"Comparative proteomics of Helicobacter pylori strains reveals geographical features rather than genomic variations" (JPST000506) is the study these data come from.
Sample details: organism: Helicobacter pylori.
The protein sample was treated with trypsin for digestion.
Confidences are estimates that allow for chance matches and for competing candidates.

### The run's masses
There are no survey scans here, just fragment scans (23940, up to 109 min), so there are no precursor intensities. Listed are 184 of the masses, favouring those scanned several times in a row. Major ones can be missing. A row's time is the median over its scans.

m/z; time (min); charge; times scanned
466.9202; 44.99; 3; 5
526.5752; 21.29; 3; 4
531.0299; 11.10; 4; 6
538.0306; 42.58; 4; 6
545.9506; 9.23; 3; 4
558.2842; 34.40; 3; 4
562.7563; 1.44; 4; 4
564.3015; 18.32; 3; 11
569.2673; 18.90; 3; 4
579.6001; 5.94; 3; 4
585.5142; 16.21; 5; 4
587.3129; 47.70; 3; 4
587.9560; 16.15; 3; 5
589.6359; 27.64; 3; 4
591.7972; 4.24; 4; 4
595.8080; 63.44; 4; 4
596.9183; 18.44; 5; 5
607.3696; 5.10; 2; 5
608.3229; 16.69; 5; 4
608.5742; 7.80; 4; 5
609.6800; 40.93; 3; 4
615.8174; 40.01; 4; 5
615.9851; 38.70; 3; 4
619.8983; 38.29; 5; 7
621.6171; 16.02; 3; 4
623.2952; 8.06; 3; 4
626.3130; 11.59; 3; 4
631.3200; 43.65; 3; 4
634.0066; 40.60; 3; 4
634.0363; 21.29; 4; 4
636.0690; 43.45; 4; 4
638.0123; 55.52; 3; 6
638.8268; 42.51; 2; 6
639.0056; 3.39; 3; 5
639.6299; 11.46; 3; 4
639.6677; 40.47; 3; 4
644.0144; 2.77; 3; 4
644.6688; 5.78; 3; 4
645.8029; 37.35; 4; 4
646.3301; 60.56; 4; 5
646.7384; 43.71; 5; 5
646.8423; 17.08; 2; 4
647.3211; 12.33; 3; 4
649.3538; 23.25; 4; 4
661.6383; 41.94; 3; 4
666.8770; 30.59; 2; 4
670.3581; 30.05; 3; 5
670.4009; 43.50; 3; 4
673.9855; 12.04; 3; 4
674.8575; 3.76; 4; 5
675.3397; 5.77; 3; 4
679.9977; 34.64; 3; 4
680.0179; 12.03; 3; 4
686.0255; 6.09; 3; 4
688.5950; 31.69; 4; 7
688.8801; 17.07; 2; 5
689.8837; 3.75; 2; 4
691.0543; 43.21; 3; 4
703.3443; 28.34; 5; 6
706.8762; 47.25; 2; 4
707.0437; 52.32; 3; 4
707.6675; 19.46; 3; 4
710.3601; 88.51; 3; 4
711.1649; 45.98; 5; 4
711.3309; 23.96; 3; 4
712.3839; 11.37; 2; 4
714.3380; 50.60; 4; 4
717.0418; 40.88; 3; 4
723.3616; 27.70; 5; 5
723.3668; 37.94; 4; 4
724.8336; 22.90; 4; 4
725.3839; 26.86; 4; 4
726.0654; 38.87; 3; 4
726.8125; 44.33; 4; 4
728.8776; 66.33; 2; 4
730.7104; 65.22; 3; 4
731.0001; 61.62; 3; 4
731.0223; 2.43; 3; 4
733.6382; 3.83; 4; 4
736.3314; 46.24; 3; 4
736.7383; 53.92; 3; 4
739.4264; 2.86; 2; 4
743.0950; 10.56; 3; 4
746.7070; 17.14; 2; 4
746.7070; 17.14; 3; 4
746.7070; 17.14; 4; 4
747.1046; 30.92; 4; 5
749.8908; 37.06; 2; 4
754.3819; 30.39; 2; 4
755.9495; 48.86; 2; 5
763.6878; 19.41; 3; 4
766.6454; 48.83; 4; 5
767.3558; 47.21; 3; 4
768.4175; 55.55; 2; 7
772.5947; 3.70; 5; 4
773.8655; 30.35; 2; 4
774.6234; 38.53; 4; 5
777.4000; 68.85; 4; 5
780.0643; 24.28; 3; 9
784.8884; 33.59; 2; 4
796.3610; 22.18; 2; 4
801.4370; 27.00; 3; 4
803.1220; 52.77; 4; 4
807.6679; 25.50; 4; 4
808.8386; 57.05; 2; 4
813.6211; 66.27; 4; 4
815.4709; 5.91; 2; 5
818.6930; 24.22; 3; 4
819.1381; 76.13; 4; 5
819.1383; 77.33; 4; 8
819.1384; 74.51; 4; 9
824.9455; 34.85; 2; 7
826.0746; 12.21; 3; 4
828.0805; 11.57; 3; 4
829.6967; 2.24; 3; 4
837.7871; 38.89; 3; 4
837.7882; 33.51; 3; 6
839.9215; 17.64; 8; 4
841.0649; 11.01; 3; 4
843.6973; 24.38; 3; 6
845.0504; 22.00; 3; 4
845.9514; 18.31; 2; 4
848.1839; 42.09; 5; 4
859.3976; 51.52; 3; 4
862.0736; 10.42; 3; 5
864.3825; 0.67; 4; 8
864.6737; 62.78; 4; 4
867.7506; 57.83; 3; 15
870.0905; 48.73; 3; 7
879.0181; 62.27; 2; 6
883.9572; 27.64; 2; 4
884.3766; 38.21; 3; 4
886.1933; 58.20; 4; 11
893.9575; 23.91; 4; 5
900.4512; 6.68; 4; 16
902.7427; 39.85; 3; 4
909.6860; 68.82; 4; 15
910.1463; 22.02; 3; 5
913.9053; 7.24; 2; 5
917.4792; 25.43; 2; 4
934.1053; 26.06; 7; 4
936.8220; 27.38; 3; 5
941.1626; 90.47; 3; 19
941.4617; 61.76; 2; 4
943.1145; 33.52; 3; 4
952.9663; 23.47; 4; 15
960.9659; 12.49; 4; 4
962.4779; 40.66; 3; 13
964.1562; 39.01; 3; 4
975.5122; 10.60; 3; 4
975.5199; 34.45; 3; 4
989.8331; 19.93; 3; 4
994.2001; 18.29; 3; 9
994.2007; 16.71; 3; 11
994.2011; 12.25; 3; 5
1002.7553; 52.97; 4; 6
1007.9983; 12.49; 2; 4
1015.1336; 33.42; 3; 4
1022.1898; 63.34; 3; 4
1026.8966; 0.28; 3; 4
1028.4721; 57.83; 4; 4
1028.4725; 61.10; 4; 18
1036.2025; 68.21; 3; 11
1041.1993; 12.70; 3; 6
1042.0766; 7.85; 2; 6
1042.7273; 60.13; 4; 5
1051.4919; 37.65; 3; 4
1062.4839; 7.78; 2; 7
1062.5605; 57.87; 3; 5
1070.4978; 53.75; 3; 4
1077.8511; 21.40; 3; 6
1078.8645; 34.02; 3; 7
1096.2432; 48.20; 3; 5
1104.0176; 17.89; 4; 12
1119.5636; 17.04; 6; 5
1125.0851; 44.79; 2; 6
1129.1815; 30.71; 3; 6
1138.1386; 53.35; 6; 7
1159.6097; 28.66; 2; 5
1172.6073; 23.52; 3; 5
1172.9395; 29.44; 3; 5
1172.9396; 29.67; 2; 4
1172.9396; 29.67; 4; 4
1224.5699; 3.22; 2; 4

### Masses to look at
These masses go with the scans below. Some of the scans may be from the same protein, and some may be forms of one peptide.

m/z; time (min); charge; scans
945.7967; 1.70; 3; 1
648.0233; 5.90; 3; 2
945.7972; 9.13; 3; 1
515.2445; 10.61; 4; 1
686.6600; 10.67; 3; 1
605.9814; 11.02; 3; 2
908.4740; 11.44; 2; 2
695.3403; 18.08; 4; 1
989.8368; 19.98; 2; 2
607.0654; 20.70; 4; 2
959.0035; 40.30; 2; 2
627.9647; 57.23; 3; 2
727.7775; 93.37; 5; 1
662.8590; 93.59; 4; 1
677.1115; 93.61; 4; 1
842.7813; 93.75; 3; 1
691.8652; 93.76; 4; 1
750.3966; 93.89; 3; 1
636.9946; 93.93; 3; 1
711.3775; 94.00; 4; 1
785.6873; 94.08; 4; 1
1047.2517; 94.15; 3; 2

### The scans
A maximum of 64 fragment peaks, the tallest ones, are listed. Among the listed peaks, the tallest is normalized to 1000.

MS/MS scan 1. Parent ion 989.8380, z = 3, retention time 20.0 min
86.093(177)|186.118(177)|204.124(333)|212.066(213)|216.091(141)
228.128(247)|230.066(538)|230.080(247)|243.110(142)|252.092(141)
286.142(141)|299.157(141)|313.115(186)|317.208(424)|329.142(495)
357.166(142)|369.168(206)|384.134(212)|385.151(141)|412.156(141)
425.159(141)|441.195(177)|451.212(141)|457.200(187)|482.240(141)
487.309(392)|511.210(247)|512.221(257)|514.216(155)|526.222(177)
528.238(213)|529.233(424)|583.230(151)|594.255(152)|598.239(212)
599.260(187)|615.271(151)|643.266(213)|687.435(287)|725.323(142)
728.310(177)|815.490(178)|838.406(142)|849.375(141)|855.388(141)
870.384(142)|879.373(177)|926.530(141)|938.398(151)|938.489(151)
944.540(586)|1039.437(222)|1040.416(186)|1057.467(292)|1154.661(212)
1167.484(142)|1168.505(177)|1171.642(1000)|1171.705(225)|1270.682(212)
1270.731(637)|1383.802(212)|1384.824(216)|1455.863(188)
Ranked matches:
1. NNAQPPQQNAQPPQALVNLEQSLGILGK (60%)
Source protein: a variant or close relative of Hop family outer membrane protein HopF (hopF, A0ABD7CBK3), if the peptide is right
What each peak is: y11 = 1171.64, y12 = 1270.73, y9 = 944.54, y7 = 687.44, b2-NH3 = 212.07, y24 2+ = 1270.68, y13 = 1383.80, y8 = 815.49, imm. L/I = 86.09, y9-H2O = 926.53

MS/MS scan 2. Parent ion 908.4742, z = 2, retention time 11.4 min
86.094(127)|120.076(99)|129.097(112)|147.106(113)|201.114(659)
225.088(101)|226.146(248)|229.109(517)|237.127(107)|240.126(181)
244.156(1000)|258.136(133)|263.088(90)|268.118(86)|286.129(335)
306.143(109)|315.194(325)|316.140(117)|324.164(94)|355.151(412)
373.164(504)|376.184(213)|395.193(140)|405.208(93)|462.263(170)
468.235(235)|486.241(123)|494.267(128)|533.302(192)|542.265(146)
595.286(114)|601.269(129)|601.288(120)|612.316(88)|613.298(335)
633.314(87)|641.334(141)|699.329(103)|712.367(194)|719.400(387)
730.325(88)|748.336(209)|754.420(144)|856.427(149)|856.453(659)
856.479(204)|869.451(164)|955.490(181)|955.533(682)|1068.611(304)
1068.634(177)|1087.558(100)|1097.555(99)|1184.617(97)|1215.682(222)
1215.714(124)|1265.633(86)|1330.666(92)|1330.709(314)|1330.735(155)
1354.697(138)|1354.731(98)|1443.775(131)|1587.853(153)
Ranked matches:
1. DLGSLDFIVHSVAFAPK (99%)
Source protein: Enoyl-[acyl-carrier-protein] reductase [NADH] FabI (fabI, O24990)
What each peak is: y9 = 955.53, b4 = 373.16, y7 = 719.40, y12 = 1330.71, y10 = 1068.61, b5-H2O = 468.24, y11 = 1215.68, internal LDF = 376.18, b7 = 748.34, y8 = 856.48, y5 = 533.30, y4 = 462.26, y15 = 1587.85, b13 = 1354.70, y13 = 1443.78, imm. L/I = 86.09, b6 = 601.29, b10 = 1097.56, b11 = 1184.62, internal VHS = 324.16, internal SVAF = 405.21, b7-H2O = 730.33, b12-H2O 2+ = 633.31, b12-H2O = 1265.63

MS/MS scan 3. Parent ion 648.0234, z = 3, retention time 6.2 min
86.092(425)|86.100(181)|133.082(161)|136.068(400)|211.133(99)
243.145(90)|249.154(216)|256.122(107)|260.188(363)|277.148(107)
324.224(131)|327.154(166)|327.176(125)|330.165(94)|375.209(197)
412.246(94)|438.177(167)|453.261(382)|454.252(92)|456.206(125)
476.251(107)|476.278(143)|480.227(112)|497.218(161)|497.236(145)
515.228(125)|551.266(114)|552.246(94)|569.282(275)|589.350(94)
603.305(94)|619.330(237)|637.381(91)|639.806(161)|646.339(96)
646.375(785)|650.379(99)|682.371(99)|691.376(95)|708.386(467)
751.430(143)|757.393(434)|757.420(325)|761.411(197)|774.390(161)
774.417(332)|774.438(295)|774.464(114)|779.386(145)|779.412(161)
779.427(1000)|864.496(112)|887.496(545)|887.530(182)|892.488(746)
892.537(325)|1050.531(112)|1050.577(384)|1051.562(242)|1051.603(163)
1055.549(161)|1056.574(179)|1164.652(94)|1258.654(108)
Ranked matches:
1. PLIEPSAAIYLQGLTDLK (99%)
Source protein: DUF3971 domain-containing protein (F7218_05790, A0A7K1P0Y6)
What each peak is: b8 = 779.43, y6 = 646.38, b7 = 708.39, y9 = 1050.58, y7-NH3 = 757.42, y7 = 774.44, b8-H2O = 761.41, y8 = 887.53, y4 = 476.28, a8 = 751.43, b3 = 324.22, y5 = 589.35, internal LTD = 330.17

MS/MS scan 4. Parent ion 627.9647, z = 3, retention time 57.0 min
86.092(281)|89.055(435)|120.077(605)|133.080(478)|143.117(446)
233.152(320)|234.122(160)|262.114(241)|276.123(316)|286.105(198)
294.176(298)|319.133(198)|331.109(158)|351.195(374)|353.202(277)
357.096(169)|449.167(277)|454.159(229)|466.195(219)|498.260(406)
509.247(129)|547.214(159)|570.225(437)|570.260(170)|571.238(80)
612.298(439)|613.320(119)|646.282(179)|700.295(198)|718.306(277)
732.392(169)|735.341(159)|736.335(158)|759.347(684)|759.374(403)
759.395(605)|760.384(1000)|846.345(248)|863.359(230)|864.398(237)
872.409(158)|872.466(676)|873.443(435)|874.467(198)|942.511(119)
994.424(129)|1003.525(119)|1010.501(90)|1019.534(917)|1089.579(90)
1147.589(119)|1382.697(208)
Ranked matches:
1. AVDNTSFQFLFNFGFK (90%)
Source protein: Outer membrane protein (F7218_01095, A0A7K1NYL6)
What each peak is: y8 = 1019.53, y7 = 872.47, a2 = 143.12, y6 = 759.37, y2 = 294.18, b7-NH3 = 718.31, b6-H2O = 570.26, b7 = 735.34, y9 = 1147.59, b6-NH3 = 571.24

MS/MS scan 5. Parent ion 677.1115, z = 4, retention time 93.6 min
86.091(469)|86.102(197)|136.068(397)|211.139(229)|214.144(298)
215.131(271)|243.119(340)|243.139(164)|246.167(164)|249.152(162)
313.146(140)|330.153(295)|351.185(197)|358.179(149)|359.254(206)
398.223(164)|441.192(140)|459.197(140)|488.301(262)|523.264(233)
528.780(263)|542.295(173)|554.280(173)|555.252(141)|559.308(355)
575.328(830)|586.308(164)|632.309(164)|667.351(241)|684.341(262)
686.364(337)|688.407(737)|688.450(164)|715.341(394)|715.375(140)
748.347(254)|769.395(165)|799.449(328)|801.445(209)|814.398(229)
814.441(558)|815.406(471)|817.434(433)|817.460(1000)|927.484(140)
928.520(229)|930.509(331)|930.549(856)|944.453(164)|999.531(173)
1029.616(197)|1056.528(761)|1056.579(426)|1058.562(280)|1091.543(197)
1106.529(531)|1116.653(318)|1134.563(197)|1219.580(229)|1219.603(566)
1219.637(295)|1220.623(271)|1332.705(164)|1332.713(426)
Ranked matches:
1. (+57.02)-AISKEEVLEYIGSLSVLELSELVK (20%)
2. AISKE(+57.02)EVLEYIGSLSVLELSELVK (5%)
Too few site-determining ions to place the modification firmly.
Source protein: Large ribosomal subunit protein bL12 (rplL, P55834), if the peptide is right
What each peak is for the first candidate: y7 = 817.46, y8 = 930.55, b7 = 814.44, b12-H2O 2+ = 686.36, y7-H2O = 799.45, y10 = 1116.65, b10 = 1219.64, b9 2+ = 528.78, y4 = 488.30, y9 = 1029.62, b11 = 1332.71, b6 2+ = 358.18, b6 = 715.38

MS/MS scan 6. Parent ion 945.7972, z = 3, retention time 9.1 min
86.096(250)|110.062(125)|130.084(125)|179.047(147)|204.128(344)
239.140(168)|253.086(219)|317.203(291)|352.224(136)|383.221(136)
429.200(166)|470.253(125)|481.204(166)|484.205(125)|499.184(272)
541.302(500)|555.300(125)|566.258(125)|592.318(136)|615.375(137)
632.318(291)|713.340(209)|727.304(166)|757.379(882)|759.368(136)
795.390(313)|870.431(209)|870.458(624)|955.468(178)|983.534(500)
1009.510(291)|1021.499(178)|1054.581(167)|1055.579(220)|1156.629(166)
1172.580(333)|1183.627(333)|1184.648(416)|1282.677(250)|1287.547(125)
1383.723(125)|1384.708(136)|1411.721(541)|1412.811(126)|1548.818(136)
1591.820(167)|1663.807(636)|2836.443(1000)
Ranked matches:
1. VRLGDTDLIAEVEHDYTIYGE(+57.02)ELK (35%)
2. VRLGDTDLIAEVEHDYTIYGEE(+57.02)LK (35%)
3. VRLGDTDLIAEVEHDYTIYGEELK(+57.02) (5%)
Too few site-determining ions to place the modification firmly.
Source protein: Urease subunit beta (ureB, P69996), if the peptide is right
What each peak is for the first candidate: b7 = 757.38, b15 = 1663.81, b8 = 870.46, b13 = 1411.72, b5 = 541.30, b9 = 983.53, b11 = 1183.63, y9 = 1172.58, y6 = 795.39, y5 = 632.32, y8 = 1009.51, imm. L/I = 86.10, b12 = 1282.68, b10 isotope = 1055.58, b17-H2O 2+ = 955.47, b10 = 1054.58, b3-NH3 = 352.22, b11 2+ = 592.32, b14 = 1548.82, y1-NH3 = 130.08

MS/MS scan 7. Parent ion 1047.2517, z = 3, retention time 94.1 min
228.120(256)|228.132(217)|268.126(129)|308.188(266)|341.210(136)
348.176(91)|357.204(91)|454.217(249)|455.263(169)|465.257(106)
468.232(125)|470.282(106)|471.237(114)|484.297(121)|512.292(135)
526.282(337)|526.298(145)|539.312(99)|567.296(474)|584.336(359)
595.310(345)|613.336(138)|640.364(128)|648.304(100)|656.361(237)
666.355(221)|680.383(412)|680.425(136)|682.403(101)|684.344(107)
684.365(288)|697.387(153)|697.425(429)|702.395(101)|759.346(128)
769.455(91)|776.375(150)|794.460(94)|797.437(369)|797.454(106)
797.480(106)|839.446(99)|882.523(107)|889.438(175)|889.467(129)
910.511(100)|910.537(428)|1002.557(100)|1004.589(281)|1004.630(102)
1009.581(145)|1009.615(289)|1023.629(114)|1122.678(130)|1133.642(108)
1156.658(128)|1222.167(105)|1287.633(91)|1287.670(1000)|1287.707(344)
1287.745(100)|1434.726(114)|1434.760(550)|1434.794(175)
Ranked matches:
1. LNLSGVIPPIFASALLVFPSTILQQATSNK (90%)
Source protein: Protein translocase subunit SecY (secY, O25879)
What each peak is: y13 = 1434.76, b7 = 697.43, b6 = 584.34, y12 = 1287.71, b2 = 228.13, y7 = 776.38, y8 = 889.47, y23 2+ = 1222.17, b10 = 1004.63, y9 = 1002.56

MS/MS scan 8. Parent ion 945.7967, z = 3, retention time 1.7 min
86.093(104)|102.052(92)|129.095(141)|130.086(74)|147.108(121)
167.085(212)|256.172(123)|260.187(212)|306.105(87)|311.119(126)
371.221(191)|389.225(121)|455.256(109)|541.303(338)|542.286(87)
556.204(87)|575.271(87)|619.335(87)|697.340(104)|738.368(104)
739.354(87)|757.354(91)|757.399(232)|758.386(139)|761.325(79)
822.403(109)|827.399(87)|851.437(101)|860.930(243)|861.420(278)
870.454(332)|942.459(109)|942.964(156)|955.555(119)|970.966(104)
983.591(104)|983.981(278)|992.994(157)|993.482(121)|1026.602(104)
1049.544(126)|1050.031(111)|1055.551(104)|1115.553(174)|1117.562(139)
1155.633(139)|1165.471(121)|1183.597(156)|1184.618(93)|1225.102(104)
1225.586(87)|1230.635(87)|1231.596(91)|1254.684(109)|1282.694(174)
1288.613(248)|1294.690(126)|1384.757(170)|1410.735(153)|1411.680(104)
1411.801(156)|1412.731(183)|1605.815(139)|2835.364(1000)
Ranked matches:
1. VRLGDTDLIAEVEH(+57.02)DYTIYGEELK (25%)
2. VRLGDTDLIAEVE(+57.02)HDYTIYGEELK (5%)
Too few site-determining ions to place the modification firmly.
Source protein: Urease subunit beta (ureB, P69996), if the peptide is right
What each peak is for the first candidate: b5 = 541.30, b8 = 870.45, b17-H2O 2+ = 983.98, b22 2+ = 1288.61, b15 2+ = 860.93, y9 = 1115.55, b12 = 1282.69, b17 2+ = 992.99, b16 2+ isotope = 942.96, b14 = 1605.82, b18 2+ = 1049.54, b2 = 256.17, b16 2+ = 942.46, y6 = 738.37, y7 = 851.44, y21-NH3 2+ = 1225.59, y1-NH3 = 130.09

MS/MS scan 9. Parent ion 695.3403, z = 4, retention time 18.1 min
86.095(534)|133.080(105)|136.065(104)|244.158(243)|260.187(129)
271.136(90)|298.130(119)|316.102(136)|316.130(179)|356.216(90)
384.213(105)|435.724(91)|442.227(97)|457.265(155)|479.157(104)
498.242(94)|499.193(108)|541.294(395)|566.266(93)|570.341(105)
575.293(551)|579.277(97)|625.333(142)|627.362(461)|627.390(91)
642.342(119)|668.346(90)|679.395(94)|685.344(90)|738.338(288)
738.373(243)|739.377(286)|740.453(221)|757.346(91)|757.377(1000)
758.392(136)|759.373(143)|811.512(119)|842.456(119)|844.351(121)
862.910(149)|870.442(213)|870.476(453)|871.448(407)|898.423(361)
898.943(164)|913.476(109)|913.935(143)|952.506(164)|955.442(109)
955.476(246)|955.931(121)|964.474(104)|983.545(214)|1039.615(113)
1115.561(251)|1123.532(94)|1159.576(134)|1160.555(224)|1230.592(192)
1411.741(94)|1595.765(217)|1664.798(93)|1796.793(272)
Ranked matches:
1. VRLGDTDLIAEVEHDYTIYGEELK (99%)
Source protein: Urease subunit beta (ureB, P69996)
What each peak is: b7 = 757.38, y5 = 575.29, imm. L/I = 86.10, b8 = 870.48, y15 2+ = 898.42, b7-H2O = 739.38, y9 = 1115.56, b17-H2O 2+ = 955.48, y6 = 738.37, y13 = 1595.77, b9 = 983.55, y10 = 1230.59, y8 = 952.51, y14 2+ = 862.91, b16 2+ = 913.94, b6-NH3 = 625.33, b17 2+ = 964.47, b13 = 1411.74

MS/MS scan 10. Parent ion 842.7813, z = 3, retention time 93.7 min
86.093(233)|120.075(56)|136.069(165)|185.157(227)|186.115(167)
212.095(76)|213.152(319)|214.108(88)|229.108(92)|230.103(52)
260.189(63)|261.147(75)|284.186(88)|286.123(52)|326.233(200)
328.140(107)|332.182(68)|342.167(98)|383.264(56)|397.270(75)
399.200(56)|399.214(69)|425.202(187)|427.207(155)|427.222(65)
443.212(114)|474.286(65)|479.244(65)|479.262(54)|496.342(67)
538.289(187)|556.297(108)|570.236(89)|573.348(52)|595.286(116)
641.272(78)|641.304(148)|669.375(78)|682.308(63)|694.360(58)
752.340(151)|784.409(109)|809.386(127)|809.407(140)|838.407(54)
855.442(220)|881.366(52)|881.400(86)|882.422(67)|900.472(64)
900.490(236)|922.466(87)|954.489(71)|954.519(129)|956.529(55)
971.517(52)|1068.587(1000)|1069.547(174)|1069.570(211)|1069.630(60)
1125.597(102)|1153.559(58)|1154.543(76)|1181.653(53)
Ranked matches:
1. (+57.02)-GVQTLLDAVIDYLPAPTEVVDIK (40%)
Source protein: Elongation factor G (fusA, P56002), if the peptide is right
What each peak is: y10 = 1068.59, y8 = 900.49, imm. L/I = 86.09, b8 = 855.44, b4-H2O = 425.20, b5-H2O = 538.29, internal PTEVVD = 641.30, b9 = 954.52, b4 = 443.21, b7 = 784.41, b5 = 556.30, b3 = 342.17, b6 = 669.38, y9-NH3 = 954.49, y4 = 474.29, y2 = 260.19, b8-NH3 = 838.41, y11 = 1181.65, y9 = 971.52, y5 = 573.35

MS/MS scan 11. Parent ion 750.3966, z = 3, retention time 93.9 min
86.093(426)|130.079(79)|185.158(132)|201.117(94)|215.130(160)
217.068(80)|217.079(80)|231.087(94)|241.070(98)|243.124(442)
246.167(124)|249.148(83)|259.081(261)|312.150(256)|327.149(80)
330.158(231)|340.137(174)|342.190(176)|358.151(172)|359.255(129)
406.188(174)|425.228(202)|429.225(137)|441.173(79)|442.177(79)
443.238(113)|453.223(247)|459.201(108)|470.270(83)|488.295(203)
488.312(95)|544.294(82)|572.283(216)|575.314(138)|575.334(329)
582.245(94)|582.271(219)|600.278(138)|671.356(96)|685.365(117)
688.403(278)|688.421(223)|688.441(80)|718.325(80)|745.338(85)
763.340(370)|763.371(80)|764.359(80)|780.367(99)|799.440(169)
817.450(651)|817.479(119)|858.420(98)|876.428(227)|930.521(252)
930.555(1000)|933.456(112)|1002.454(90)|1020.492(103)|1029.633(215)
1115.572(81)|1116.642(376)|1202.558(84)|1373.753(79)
Ranked matches:
1. EEVLEYIGSLSVLELSELVK (99%)
Source protein: Large ribosomal subunit protein bL12 (rplL, P55834)
What each peak is: y8 = 930.56, imm. L/I = 86.09, y10 = 1116.64, b6 = 763.34, y5 = 575.33, b7 = 876.43, y6 = 688.42, b5-H2O = 582.27, y9 = 1029.63, b5 = 600.28, y7 = 817.48, b8 = 933.46, b9 = 1020.49, b7-H2O = 858.42, y4 = 488.31, b6-H2O = 745.34, b10-H2O = 1115.57

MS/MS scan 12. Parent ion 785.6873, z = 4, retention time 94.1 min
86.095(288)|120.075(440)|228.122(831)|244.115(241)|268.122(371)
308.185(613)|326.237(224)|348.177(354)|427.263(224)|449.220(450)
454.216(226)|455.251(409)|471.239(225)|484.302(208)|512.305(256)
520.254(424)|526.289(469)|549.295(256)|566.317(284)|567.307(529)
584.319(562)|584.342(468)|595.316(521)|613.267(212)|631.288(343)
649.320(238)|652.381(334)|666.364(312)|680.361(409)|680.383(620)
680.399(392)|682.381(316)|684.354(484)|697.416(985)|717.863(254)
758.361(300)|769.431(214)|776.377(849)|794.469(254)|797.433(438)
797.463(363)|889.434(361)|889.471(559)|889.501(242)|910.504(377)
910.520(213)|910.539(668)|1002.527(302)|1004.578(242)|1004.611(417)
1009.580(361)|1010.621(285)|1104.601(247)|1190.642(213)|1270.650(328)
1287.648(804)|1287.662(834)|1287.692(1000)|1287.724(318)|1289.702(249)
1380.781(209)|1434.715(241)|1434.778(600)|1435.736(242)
The same neutral mass as scan 7, in a different charge state and at about the same time. The peaks in common include scan 7's b6, b7, b10, y7, y8, y12 and y13.
Ranked matches:
1. LNLSGVIPPIFASALLVFPSTILQQATSNK (90%)
Source protein: Protein translocase subunit SecY (secY, O25879)
What each peak is: y12 = 1287.69, b7 = 697.42, y7 = 776.38, y13 = 1434.78, y8 = 889.47, b6-NH3 = 567.31, b6 = 584.34, b10 = 1004.61, b7-NH3 = 680.40, y12-NH3 = 1270.65, imm. L/I = 86.10, internal PSTIL = 512.31, b8 = 794.47, y11 = 1190.64, b14 = 1380.78

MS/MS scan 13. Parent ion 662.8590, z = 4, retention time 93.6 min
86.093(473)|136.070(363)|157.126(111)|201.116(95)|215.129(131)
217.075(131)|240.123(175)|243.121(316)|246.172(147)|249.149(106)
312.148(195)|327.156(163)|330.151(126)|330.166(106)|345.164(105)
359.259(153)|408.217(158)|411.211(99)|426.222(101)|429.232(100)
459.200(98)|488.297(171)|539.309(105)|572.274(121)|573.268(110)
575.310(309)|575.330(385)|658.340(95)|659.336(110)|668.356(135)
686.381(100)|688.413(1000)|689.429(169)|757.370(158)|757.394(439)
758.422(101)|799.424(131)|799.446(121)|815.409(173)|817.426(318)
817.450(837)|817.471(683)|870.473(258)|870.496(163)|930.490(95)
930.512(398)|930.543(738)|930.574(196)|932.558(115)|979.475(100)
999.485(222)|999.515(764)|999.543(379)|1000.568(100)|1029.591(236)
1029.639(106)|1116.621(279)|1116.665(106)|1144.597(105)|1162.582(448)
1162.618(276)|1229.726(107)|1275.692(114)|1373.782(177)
Compared with scan 11, the neutral mass is about 399.24 Da heavier. Recurring here: that scan's y5, y6, y7, y8, y9 and y10. Moved by the same mass: that scan's b6 to 1162.58 (b10 here), b7 to 1275.69 (b11 here).
Ranked matches:
1. AISKEEVLEYIGSLSVLELSELVK (99%)
Source protein: Large ribosomal subunit protein bL12 (rplL, P55834)
What each peak is: y6 = 688.41, y8 = 930.54, y7 = 817.47, b10 = 1162.58, b7 = 757.39, y5 = 575.33, b9 = 999.54, y13 = 1373.78, b8 = 870.50, y3 = 359.26, y7-H2O = 799.45, b11 = 1275.69, y11 = 1229.73, y10 = 1116.67, internal ELS = 330.17, y9 = 1029.64, b10-H2O = 1144.60, internal SVLE = 429.23, b6 = 658.34

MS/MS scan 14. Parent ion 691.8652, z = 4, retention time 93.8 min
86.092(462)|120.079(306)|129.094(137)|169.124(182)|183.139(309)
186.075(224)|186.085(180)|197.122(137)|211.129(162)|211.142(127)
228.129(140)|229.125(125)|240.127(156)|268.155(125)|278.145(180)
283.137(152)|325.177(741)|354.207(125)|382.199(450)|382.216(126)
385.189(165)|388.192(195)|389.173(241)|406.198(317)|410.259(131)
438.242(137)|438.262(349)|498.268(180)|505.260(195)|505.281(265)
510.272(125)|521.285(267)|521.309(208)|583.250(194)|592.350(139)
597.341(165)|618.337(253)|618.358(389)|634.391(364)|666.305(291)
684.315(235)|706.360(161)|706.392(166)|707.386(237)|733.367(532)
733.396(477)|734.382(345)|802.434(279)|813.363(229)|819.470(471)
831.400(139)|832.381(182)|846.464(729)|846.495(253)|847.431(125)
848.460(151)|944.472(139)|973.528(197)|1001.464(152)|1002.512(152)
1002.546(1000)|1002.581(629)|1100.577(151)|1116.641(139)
Ranked matches:
1. ANPVPINIPIGAEDTFIGVIDLVQMK (90%)
Source protein: Elongation factor G (fusA, P56002)
What each peak is: y7 = 846.46, y9 = 1002.58, y6 = 733.40, b8 = 819.47, y5 = 618.36, internal PVPINI = 634.39, imm. F = 120.08, b8-NH3 = 802.43, y4 = 505.28, internal PVPIN = 521.31, y18 2+ = 973.53, b2 = 186.09, b7 = 706.39, b3 = 283.14, b6 = 592.35, b4 = 382.22

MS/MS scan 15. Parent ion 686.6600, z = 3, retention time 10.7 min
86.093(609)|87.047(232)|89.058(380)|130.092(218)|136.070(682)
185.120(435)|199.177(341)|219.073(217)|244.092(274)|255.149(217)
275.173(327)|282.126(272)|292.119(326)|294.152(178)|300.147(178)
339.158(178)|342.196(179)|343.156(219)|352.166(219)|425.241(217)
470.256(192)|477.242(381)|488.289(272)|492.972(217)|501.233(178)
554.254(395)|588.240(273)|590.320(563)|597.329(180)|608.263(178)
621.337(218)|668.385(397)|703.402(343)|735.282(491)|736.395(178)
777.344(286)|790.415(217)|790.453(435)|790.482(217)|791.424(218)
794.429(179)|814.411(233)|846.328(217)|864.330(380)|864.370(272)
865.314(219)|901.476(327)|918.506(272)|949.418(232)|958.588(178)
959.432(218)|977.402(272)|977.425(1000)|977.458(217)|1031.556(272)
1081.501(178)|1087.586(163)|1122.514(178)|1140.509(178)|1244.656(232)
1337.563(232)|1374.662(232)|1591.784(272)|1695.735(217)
Ranked matches:
1. EAHSFYELYQSLIAMQK (90%)
Source protein: Histidine kinase (HPATCC43504_00038, A0AAD1DB59)
What each peak is: b8 = 977.43, y7 = 790.45, y4 = 477.24, y2 = 275.17, y8-NH3 = 901.48, y8 = 918.51, b11-H2O = 1337.56, b8-H2O = 959.43, b7-H2O = 846.33, b9 = 1140.51

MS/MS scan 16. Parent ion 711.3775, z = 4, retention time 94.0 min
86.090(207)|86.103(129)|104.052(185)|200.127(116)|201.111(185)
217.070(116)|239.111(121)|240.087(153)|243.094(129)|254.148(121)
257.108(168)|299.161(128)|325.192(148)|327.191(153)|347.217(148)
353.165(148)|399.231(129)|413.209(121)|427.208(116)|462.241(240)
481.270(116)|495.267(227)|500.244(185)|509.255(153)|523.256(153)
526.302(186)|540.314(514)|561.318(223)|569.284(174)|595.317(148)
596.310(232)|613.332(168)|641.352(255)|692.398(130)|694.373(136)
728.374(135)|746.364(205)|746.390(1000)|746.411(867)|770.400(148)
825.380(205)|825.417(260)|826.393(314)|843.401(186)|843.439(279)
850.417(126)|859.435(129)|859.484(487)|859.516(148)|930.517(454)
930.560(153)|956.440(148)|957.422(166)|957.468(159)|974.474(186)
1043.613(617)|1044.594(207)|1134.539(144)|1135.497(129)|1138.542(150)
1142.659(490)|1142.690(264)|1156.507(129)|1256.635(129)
Ranked matches:
1. EQIGITDSMLSVAQNIVLALGQVDLSK (60%)
Source protein: Hop family outer membrane protein HopF (hopF, A0ABD7CBK3), if the peptide is right
What each peak is: y7 = 746.41, y10 = 1043.61, y8 = 859.48, y9 = 930.52, b8-H2O = 826.39, y11 = 1142.69, y5 = 561.32, imm. M = 104.05, b9-H2O = 957.42, b12-H2O = 1256.64

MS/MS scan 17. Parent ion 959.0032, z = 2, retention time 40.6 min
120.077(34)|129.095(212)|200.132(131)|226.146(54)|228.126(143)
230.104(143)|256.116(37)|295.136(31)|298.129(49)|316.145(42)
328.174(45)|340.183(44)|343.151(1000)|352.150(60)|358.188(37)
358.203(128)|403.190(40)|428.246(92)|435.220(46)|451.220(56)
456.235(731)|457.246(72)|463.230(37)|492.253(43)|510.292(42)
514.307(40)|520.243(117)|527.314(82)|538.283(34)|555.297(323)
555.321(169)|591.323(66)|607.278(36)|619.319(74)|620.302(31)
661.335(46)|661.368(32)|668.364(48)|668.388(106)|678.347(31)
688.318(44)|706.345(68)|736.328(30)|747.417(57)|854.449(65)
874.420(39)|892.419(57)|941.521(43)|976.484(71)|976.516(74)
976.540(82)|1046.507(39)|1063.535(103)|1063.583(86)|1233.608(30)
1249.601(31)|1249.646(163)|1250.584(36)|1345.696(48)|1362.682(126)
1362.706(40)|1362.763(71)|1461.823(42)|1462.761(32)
Ranked matches:
1. GLGSIYEQGLGDLIPSLGK (20%)
2. KGRSYGVHLVLATQTMR (10%)
Different peptides fit this precursor.
Source protein: Vacuolating cytotoxin autotransporter (vacA_4, A0AAD1DFG1), if the peptide is right
What each peak is for the first candidate: b5 = 428.25, b6 = 591.32

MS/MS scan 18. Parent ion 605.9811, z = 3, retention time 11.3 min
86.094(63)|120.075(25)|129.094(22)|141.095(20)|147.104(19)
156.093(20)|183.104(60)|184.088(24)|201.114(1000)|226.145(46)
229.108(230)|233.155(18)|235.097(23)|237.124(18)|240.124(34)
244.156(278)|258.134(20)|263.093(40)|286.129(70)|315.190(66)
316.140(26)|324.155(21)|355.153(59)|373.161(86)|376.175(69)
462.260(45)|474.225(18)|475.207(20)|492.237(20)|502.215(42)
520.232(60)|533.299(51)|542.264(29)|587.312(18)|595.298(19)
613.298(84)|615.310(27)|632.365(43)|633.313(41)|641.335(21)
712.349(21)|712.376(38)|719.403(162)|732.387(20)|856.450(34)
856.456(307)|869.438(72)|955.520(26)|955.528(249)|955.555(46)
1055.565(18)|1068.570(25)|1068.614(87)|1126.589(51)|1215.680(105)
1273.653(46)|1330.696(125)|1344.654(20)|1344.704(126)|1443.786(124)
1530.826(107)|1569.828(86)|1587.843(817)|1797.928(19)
Same neutral mass as scan 2, at another charge and at about the same time. Shared peaks include scan 2's y5, y7, y9, y10, y11, y12, y13 and y15.
Ranked matches:
1. DLGSLDFIVHSVAFAPK (99%)
Source protein: Enoyl-[acyl-carrier-protein] reductase [NADH] FabI (fabI, O24990)
What each peak is: y15 = 1587.84, y8 = 856.46, y9 = 955.53, y7 = 719.40, y12 = 1330.70, y13 = 1443.79, y14 = 1530.83, y11 = 1215.68, y10 = 1068.61, y15-H2O = 1569.83, imm. L/I = 86.09, b4-H2O = 355.15, y5 = 533.30, y4 = 462.26, y6 = 632.37, b12-H2O 2+ = 633.31

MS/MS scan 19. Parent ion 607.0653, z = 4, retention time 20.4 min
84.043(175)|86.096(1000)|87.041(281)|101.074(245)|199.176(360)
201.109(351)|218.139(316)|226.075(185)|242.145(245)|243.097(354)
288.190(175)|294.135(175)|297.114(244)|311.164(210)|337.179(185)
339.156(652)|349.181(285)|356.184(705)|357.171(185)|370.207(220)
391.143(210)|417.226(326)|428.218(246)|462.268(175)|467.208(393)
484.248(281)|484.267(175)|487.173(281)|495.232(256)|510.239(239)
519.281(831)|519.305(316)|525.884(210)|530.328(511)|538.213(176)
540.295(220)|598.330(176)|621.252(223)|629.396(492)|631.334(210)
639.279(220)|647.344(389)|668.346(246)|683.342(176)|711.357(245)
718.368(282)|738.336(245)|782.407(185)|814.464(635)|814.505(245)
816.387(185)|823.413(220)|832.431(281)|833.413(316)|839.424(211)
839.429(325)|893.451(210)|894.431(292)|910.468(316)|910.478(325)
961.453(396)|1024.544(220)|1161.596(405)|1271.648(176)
Ranked matches:
1. QNIQLNQALIQSLENAQGLMAK (90%)
Source protein: Chaperone protein ClpB (clpB, P71404)
What each peak is: imm. L/I = 86.10, b3 = 356.18, y11 = 1161.60, y9 = 961.45, y6 = 647.34, b7 = 839.43, b8 = 910.48, y5 = 519.31, b4 = 484.25, y8 = 832.43, internal AQGL = 370.21, b8-NH3 = 893.45, y12-H2O = 1271.65, imm. E-H2O = 84.04, y4 = 462.27

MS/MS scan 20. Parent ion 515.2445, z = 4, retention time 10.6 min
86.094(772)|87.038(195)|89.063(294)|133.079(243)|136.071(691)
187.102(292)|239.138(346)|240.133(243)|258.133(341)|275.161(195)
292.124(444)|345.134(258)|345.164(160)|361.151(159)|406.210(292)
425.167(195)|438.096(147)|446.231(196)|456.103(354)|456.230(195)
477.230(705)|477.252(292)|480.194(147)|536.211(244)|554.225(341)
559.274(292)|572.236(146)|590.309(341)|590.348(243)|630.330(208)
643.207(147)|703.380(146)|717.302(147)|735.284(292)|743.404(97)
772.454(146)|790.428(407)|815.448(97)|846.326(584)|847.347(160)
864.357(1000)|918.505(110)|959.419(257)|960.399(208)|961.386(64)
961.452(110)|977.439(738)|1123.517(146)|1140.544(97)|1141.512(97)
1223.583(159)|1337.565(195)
The same neutral mass as scan 15, in a different charge state and at about the same time. The peaks in common include scan 15's b8, y4 and y8.
Ranked matches:
1. EAHSFYELYQSLIAMQK (90%)
Source protein: Histidine kinase (HPATCC43504_00038, A0AAD1DB59)
What each peak is: b7 = 864.36, imm. L/I = 86.09, b8 = 977.44, b7-H2O = 846.33, b5-H2O = 554.23, y3 = 406.21, y4 = 477.25, b8-H2O = 959.42, b11-H2O = 1337.57, b6-H2O = 717.30, b5 = 572.24, y8 = 918.51

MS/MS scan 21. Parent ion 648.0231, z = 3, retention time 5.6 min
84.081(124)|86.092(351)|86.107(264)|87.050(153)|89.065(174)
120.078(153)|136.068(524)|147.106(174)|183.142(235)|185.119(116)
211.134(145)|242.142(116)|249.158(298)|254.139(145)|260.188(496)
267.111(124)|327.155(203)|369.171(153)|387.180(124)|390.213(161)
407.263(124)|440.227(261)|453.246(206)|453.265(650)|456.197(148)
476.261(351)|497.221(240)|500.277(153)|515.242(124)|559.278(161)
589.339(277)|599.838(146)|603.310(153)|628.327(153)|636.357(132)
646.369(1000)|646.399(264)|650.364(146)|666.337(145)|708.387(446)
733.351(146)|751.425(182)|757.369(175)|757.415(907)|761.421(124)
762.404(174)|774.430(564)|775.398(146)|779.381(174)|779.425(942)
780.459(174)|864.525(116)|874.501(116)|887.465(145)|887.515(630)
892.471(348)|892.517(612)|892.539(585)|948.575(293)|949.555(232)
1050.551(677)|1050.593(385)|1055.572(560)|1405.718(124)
Same precursor as scan 3. The peaks in common include that scan's b7, b8, y6, y7 and y8.
Ranked matches:
1. PLIEPSAAIYLQGLTDLK (90%)
Source protein: DUF3971 domain-containing protein (F7218_05790, A0A7K1P0Y6)
What each peak is: y6 = 646.37, b8 = 779.43, b4 = 453.27, y8 = 887.52, b9 = 892.52, y7 = 774.43, b10 = 1055.57, b7 = 708.39, internal PSAAIY = 603.31, imm. K-NH3 = 84.08, b8-H2O = 761.42, b9-H2O = 874.50

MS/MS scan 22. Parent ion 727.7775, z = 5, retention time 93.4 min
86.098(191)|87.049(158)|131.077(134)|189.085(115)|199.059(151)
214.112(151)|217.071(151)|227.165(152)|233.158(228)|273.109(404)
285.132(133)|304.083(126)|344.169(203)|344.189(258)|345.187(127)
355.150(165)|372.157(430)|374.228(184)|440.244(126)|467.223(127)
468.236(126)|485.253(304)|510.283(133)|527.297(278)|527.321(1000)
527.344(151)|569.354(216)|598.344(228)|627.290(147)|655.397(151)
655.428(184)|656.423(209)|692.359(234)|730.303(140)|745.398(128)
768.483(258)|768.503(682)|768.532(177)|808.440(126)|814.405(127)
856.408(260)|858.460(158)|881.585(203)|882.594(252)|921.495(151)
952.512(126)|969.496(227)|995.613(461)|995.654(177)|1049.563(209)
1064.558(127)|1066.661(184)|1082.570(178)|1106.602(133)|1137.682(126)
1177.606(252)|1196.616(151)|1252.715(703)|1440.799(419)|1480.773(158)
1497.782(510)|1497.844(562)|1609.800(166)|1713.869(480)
Ranked matches:
1. SANVILFIDEIHTIVGAGASEGGMDAANILKPALAR (90%)
Source protein: Chaperone protein ClpB (clpB, P71404)
What each peak is: y5 = 527.32, y12 = 1252.72, y7 = 768.50, y15 = 1497.84, y17 = 1713.87, y14 = 1440.80, b6 = 598.34, y11 2+ = 569.35, y8 = 881.59, imm. L/I = 86.10, y10 = 1066.66, y6 = 655.43, y23-H2O 2+ = 1082.57, y9 = 995.65, y16-NH3 = 1609.80, y15-NH3 = 1480.77, y19 2+ = 921.50, b5-NH3 = 468.24, b19-H2O 2+ = 952.51, y11 = 1137.68

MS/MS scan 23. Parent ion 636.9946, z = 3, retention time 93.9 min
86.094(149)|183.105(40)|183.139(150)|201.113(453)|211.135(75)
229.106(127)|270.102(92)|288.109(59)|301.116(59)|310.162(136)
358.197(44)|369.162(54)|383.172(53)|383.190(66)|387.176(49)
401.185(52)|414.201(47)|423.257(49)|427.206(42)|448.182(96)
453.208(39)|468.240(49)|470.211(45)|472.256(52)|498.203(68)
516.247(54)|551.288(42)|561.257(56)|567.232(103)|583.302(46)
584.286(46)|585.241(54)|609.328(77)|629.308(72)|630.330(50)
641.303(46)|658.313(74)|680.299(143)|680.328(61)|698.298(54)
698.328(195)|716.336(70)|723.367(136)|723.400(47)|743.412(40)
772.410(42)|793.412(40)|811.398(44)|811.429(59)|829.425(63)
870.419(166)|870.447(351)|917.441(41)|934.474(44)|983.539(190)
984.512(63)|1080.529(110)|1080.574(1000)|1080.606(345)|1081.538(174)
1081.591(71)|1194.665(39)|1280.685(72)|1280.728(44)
Ranked matches:
1. DLGTELSLPLFNWLYK (90%)
Source protein: Sodium:calcium antiporter (EGM89_04000, A0AB74KNT2)
What each peak is: y8 = 1080.57, y6 = 870.45, b7-H2O = 698.33, y7 = 983.54, imm. L/I = 86.09, y5 = 723.37, y4 = 609.33, b6 = 629.31, y10 = 1280.69, b7 = 716.34, b8 = 829.43, b8-H2O = 811.43, b4 = 387.18, y3 = 423.26, y6-NH3 2+ = 427.21

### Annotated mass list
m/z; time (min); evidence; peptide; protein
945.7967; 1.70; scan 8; VRLGDTDLIAEVEH(+57.02)DYTIYGEELK (only a guess); ureB, if the peptide is right
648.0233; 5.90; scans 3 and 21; PLIEPSAAIYLQGLTDLK; DUF3971 domain-containing protein (A0A7K1P0Y6)
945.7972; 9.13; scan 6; VRLGDTDLIAEVEHDYTIYGE(+57.02)ELK (only a guess); ureB, if the peptide is right
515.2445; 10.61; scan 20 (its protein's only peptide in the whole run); EAHSFYELYQSLIAMQK; Histidine kinase (A0AAD1DB59) (rests on one peptide)
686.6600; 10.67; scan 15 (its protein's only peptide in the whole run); EAHSFYELYQSLIAMQK; Histidine kinase (A0AAD1DB59) (rests on one peptide)
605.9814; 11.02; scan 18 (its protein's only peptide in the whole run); DLGSLDFIVHSVAFAPK; fabI (rests on one peptide)
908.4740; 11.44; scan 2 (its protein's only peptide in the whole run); DLGSLDFIVHSVAFAPK; fabI (rests on one peptide)
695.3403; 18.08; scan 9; VRLGDTDLIAEVEHDYTIYGEELK; ureB
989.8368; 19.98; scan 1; NNAQPPQQNAQPPQALVNLEQSLGILGK (uncertain); a variant or close relative of hopF, if the peptide is right
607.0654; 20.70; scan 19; QNIQLNQALIQSLENAQGLMAK; clpB
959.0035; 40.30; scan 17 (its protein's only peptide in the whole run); GLGSIYEQGLGDLIPSLGK (only a guess); Vacuolating cytotoxin autotransporter (A0AAD1DFG1), if the peptide is right (rests on one peptide)
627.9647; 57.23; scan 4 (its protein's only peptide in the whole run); AVDNTSFQFLFNFGFK; Outer membrane protein (A0A7K1NYL6) (rests on one peptide)
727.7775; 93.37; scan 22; SANVILFIDEIHTIVGAGASEGGMDAANILKPALAR; clpB
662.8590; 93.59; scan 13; AISKEEVLEYIGSLSVLELSELVK; rplL
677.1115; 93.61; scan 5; (+57.02)-AISKEEVLEYIGSLSVLELSELVK (only a guess); rplL, if the peptide is right
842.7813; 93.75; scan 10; (+57.02)-GVQTLLDAVIDYLPAPTEVVDIK (only a guess); fusA, if the peptide is right
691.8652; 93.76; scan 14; ANPVPINIPIGAEDTFIGVIDLVQMK; fusA
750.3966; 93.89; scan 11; EEVLEYIGSLSVLELSELVK; rplL
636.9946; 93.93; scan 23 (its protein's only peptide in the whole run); DLGTELSLPLFNWLYK; Sodium:calcium antiporter (A0AB74KNT2) (rests on one peptide)
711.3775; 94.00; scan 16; EQIGITDSMLSVAQNIVLALGQVDLSK (uncertain); hopF, if the peptide is right
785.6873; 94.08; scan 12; LNLSGVIPPIFASALLVFPSTILQQATSNK; secY
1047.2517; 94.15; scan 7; LNLSGVIPPIFASALLVFPSTILQQATSNK; secY

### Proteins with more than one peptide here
- Scans 11 and 13: 2 peptides of Large ribosomal subunit protein bL12 (rplL, P55834). These scans cover residues 2-25 of its 125 residues. Scan 5 may belong here too.
- Scans 19 and 22: 2 peptides of Chaperone protein ClpB (clpB, P71404). These scans cover residues 81-102 and 267-302 of its 856 residues.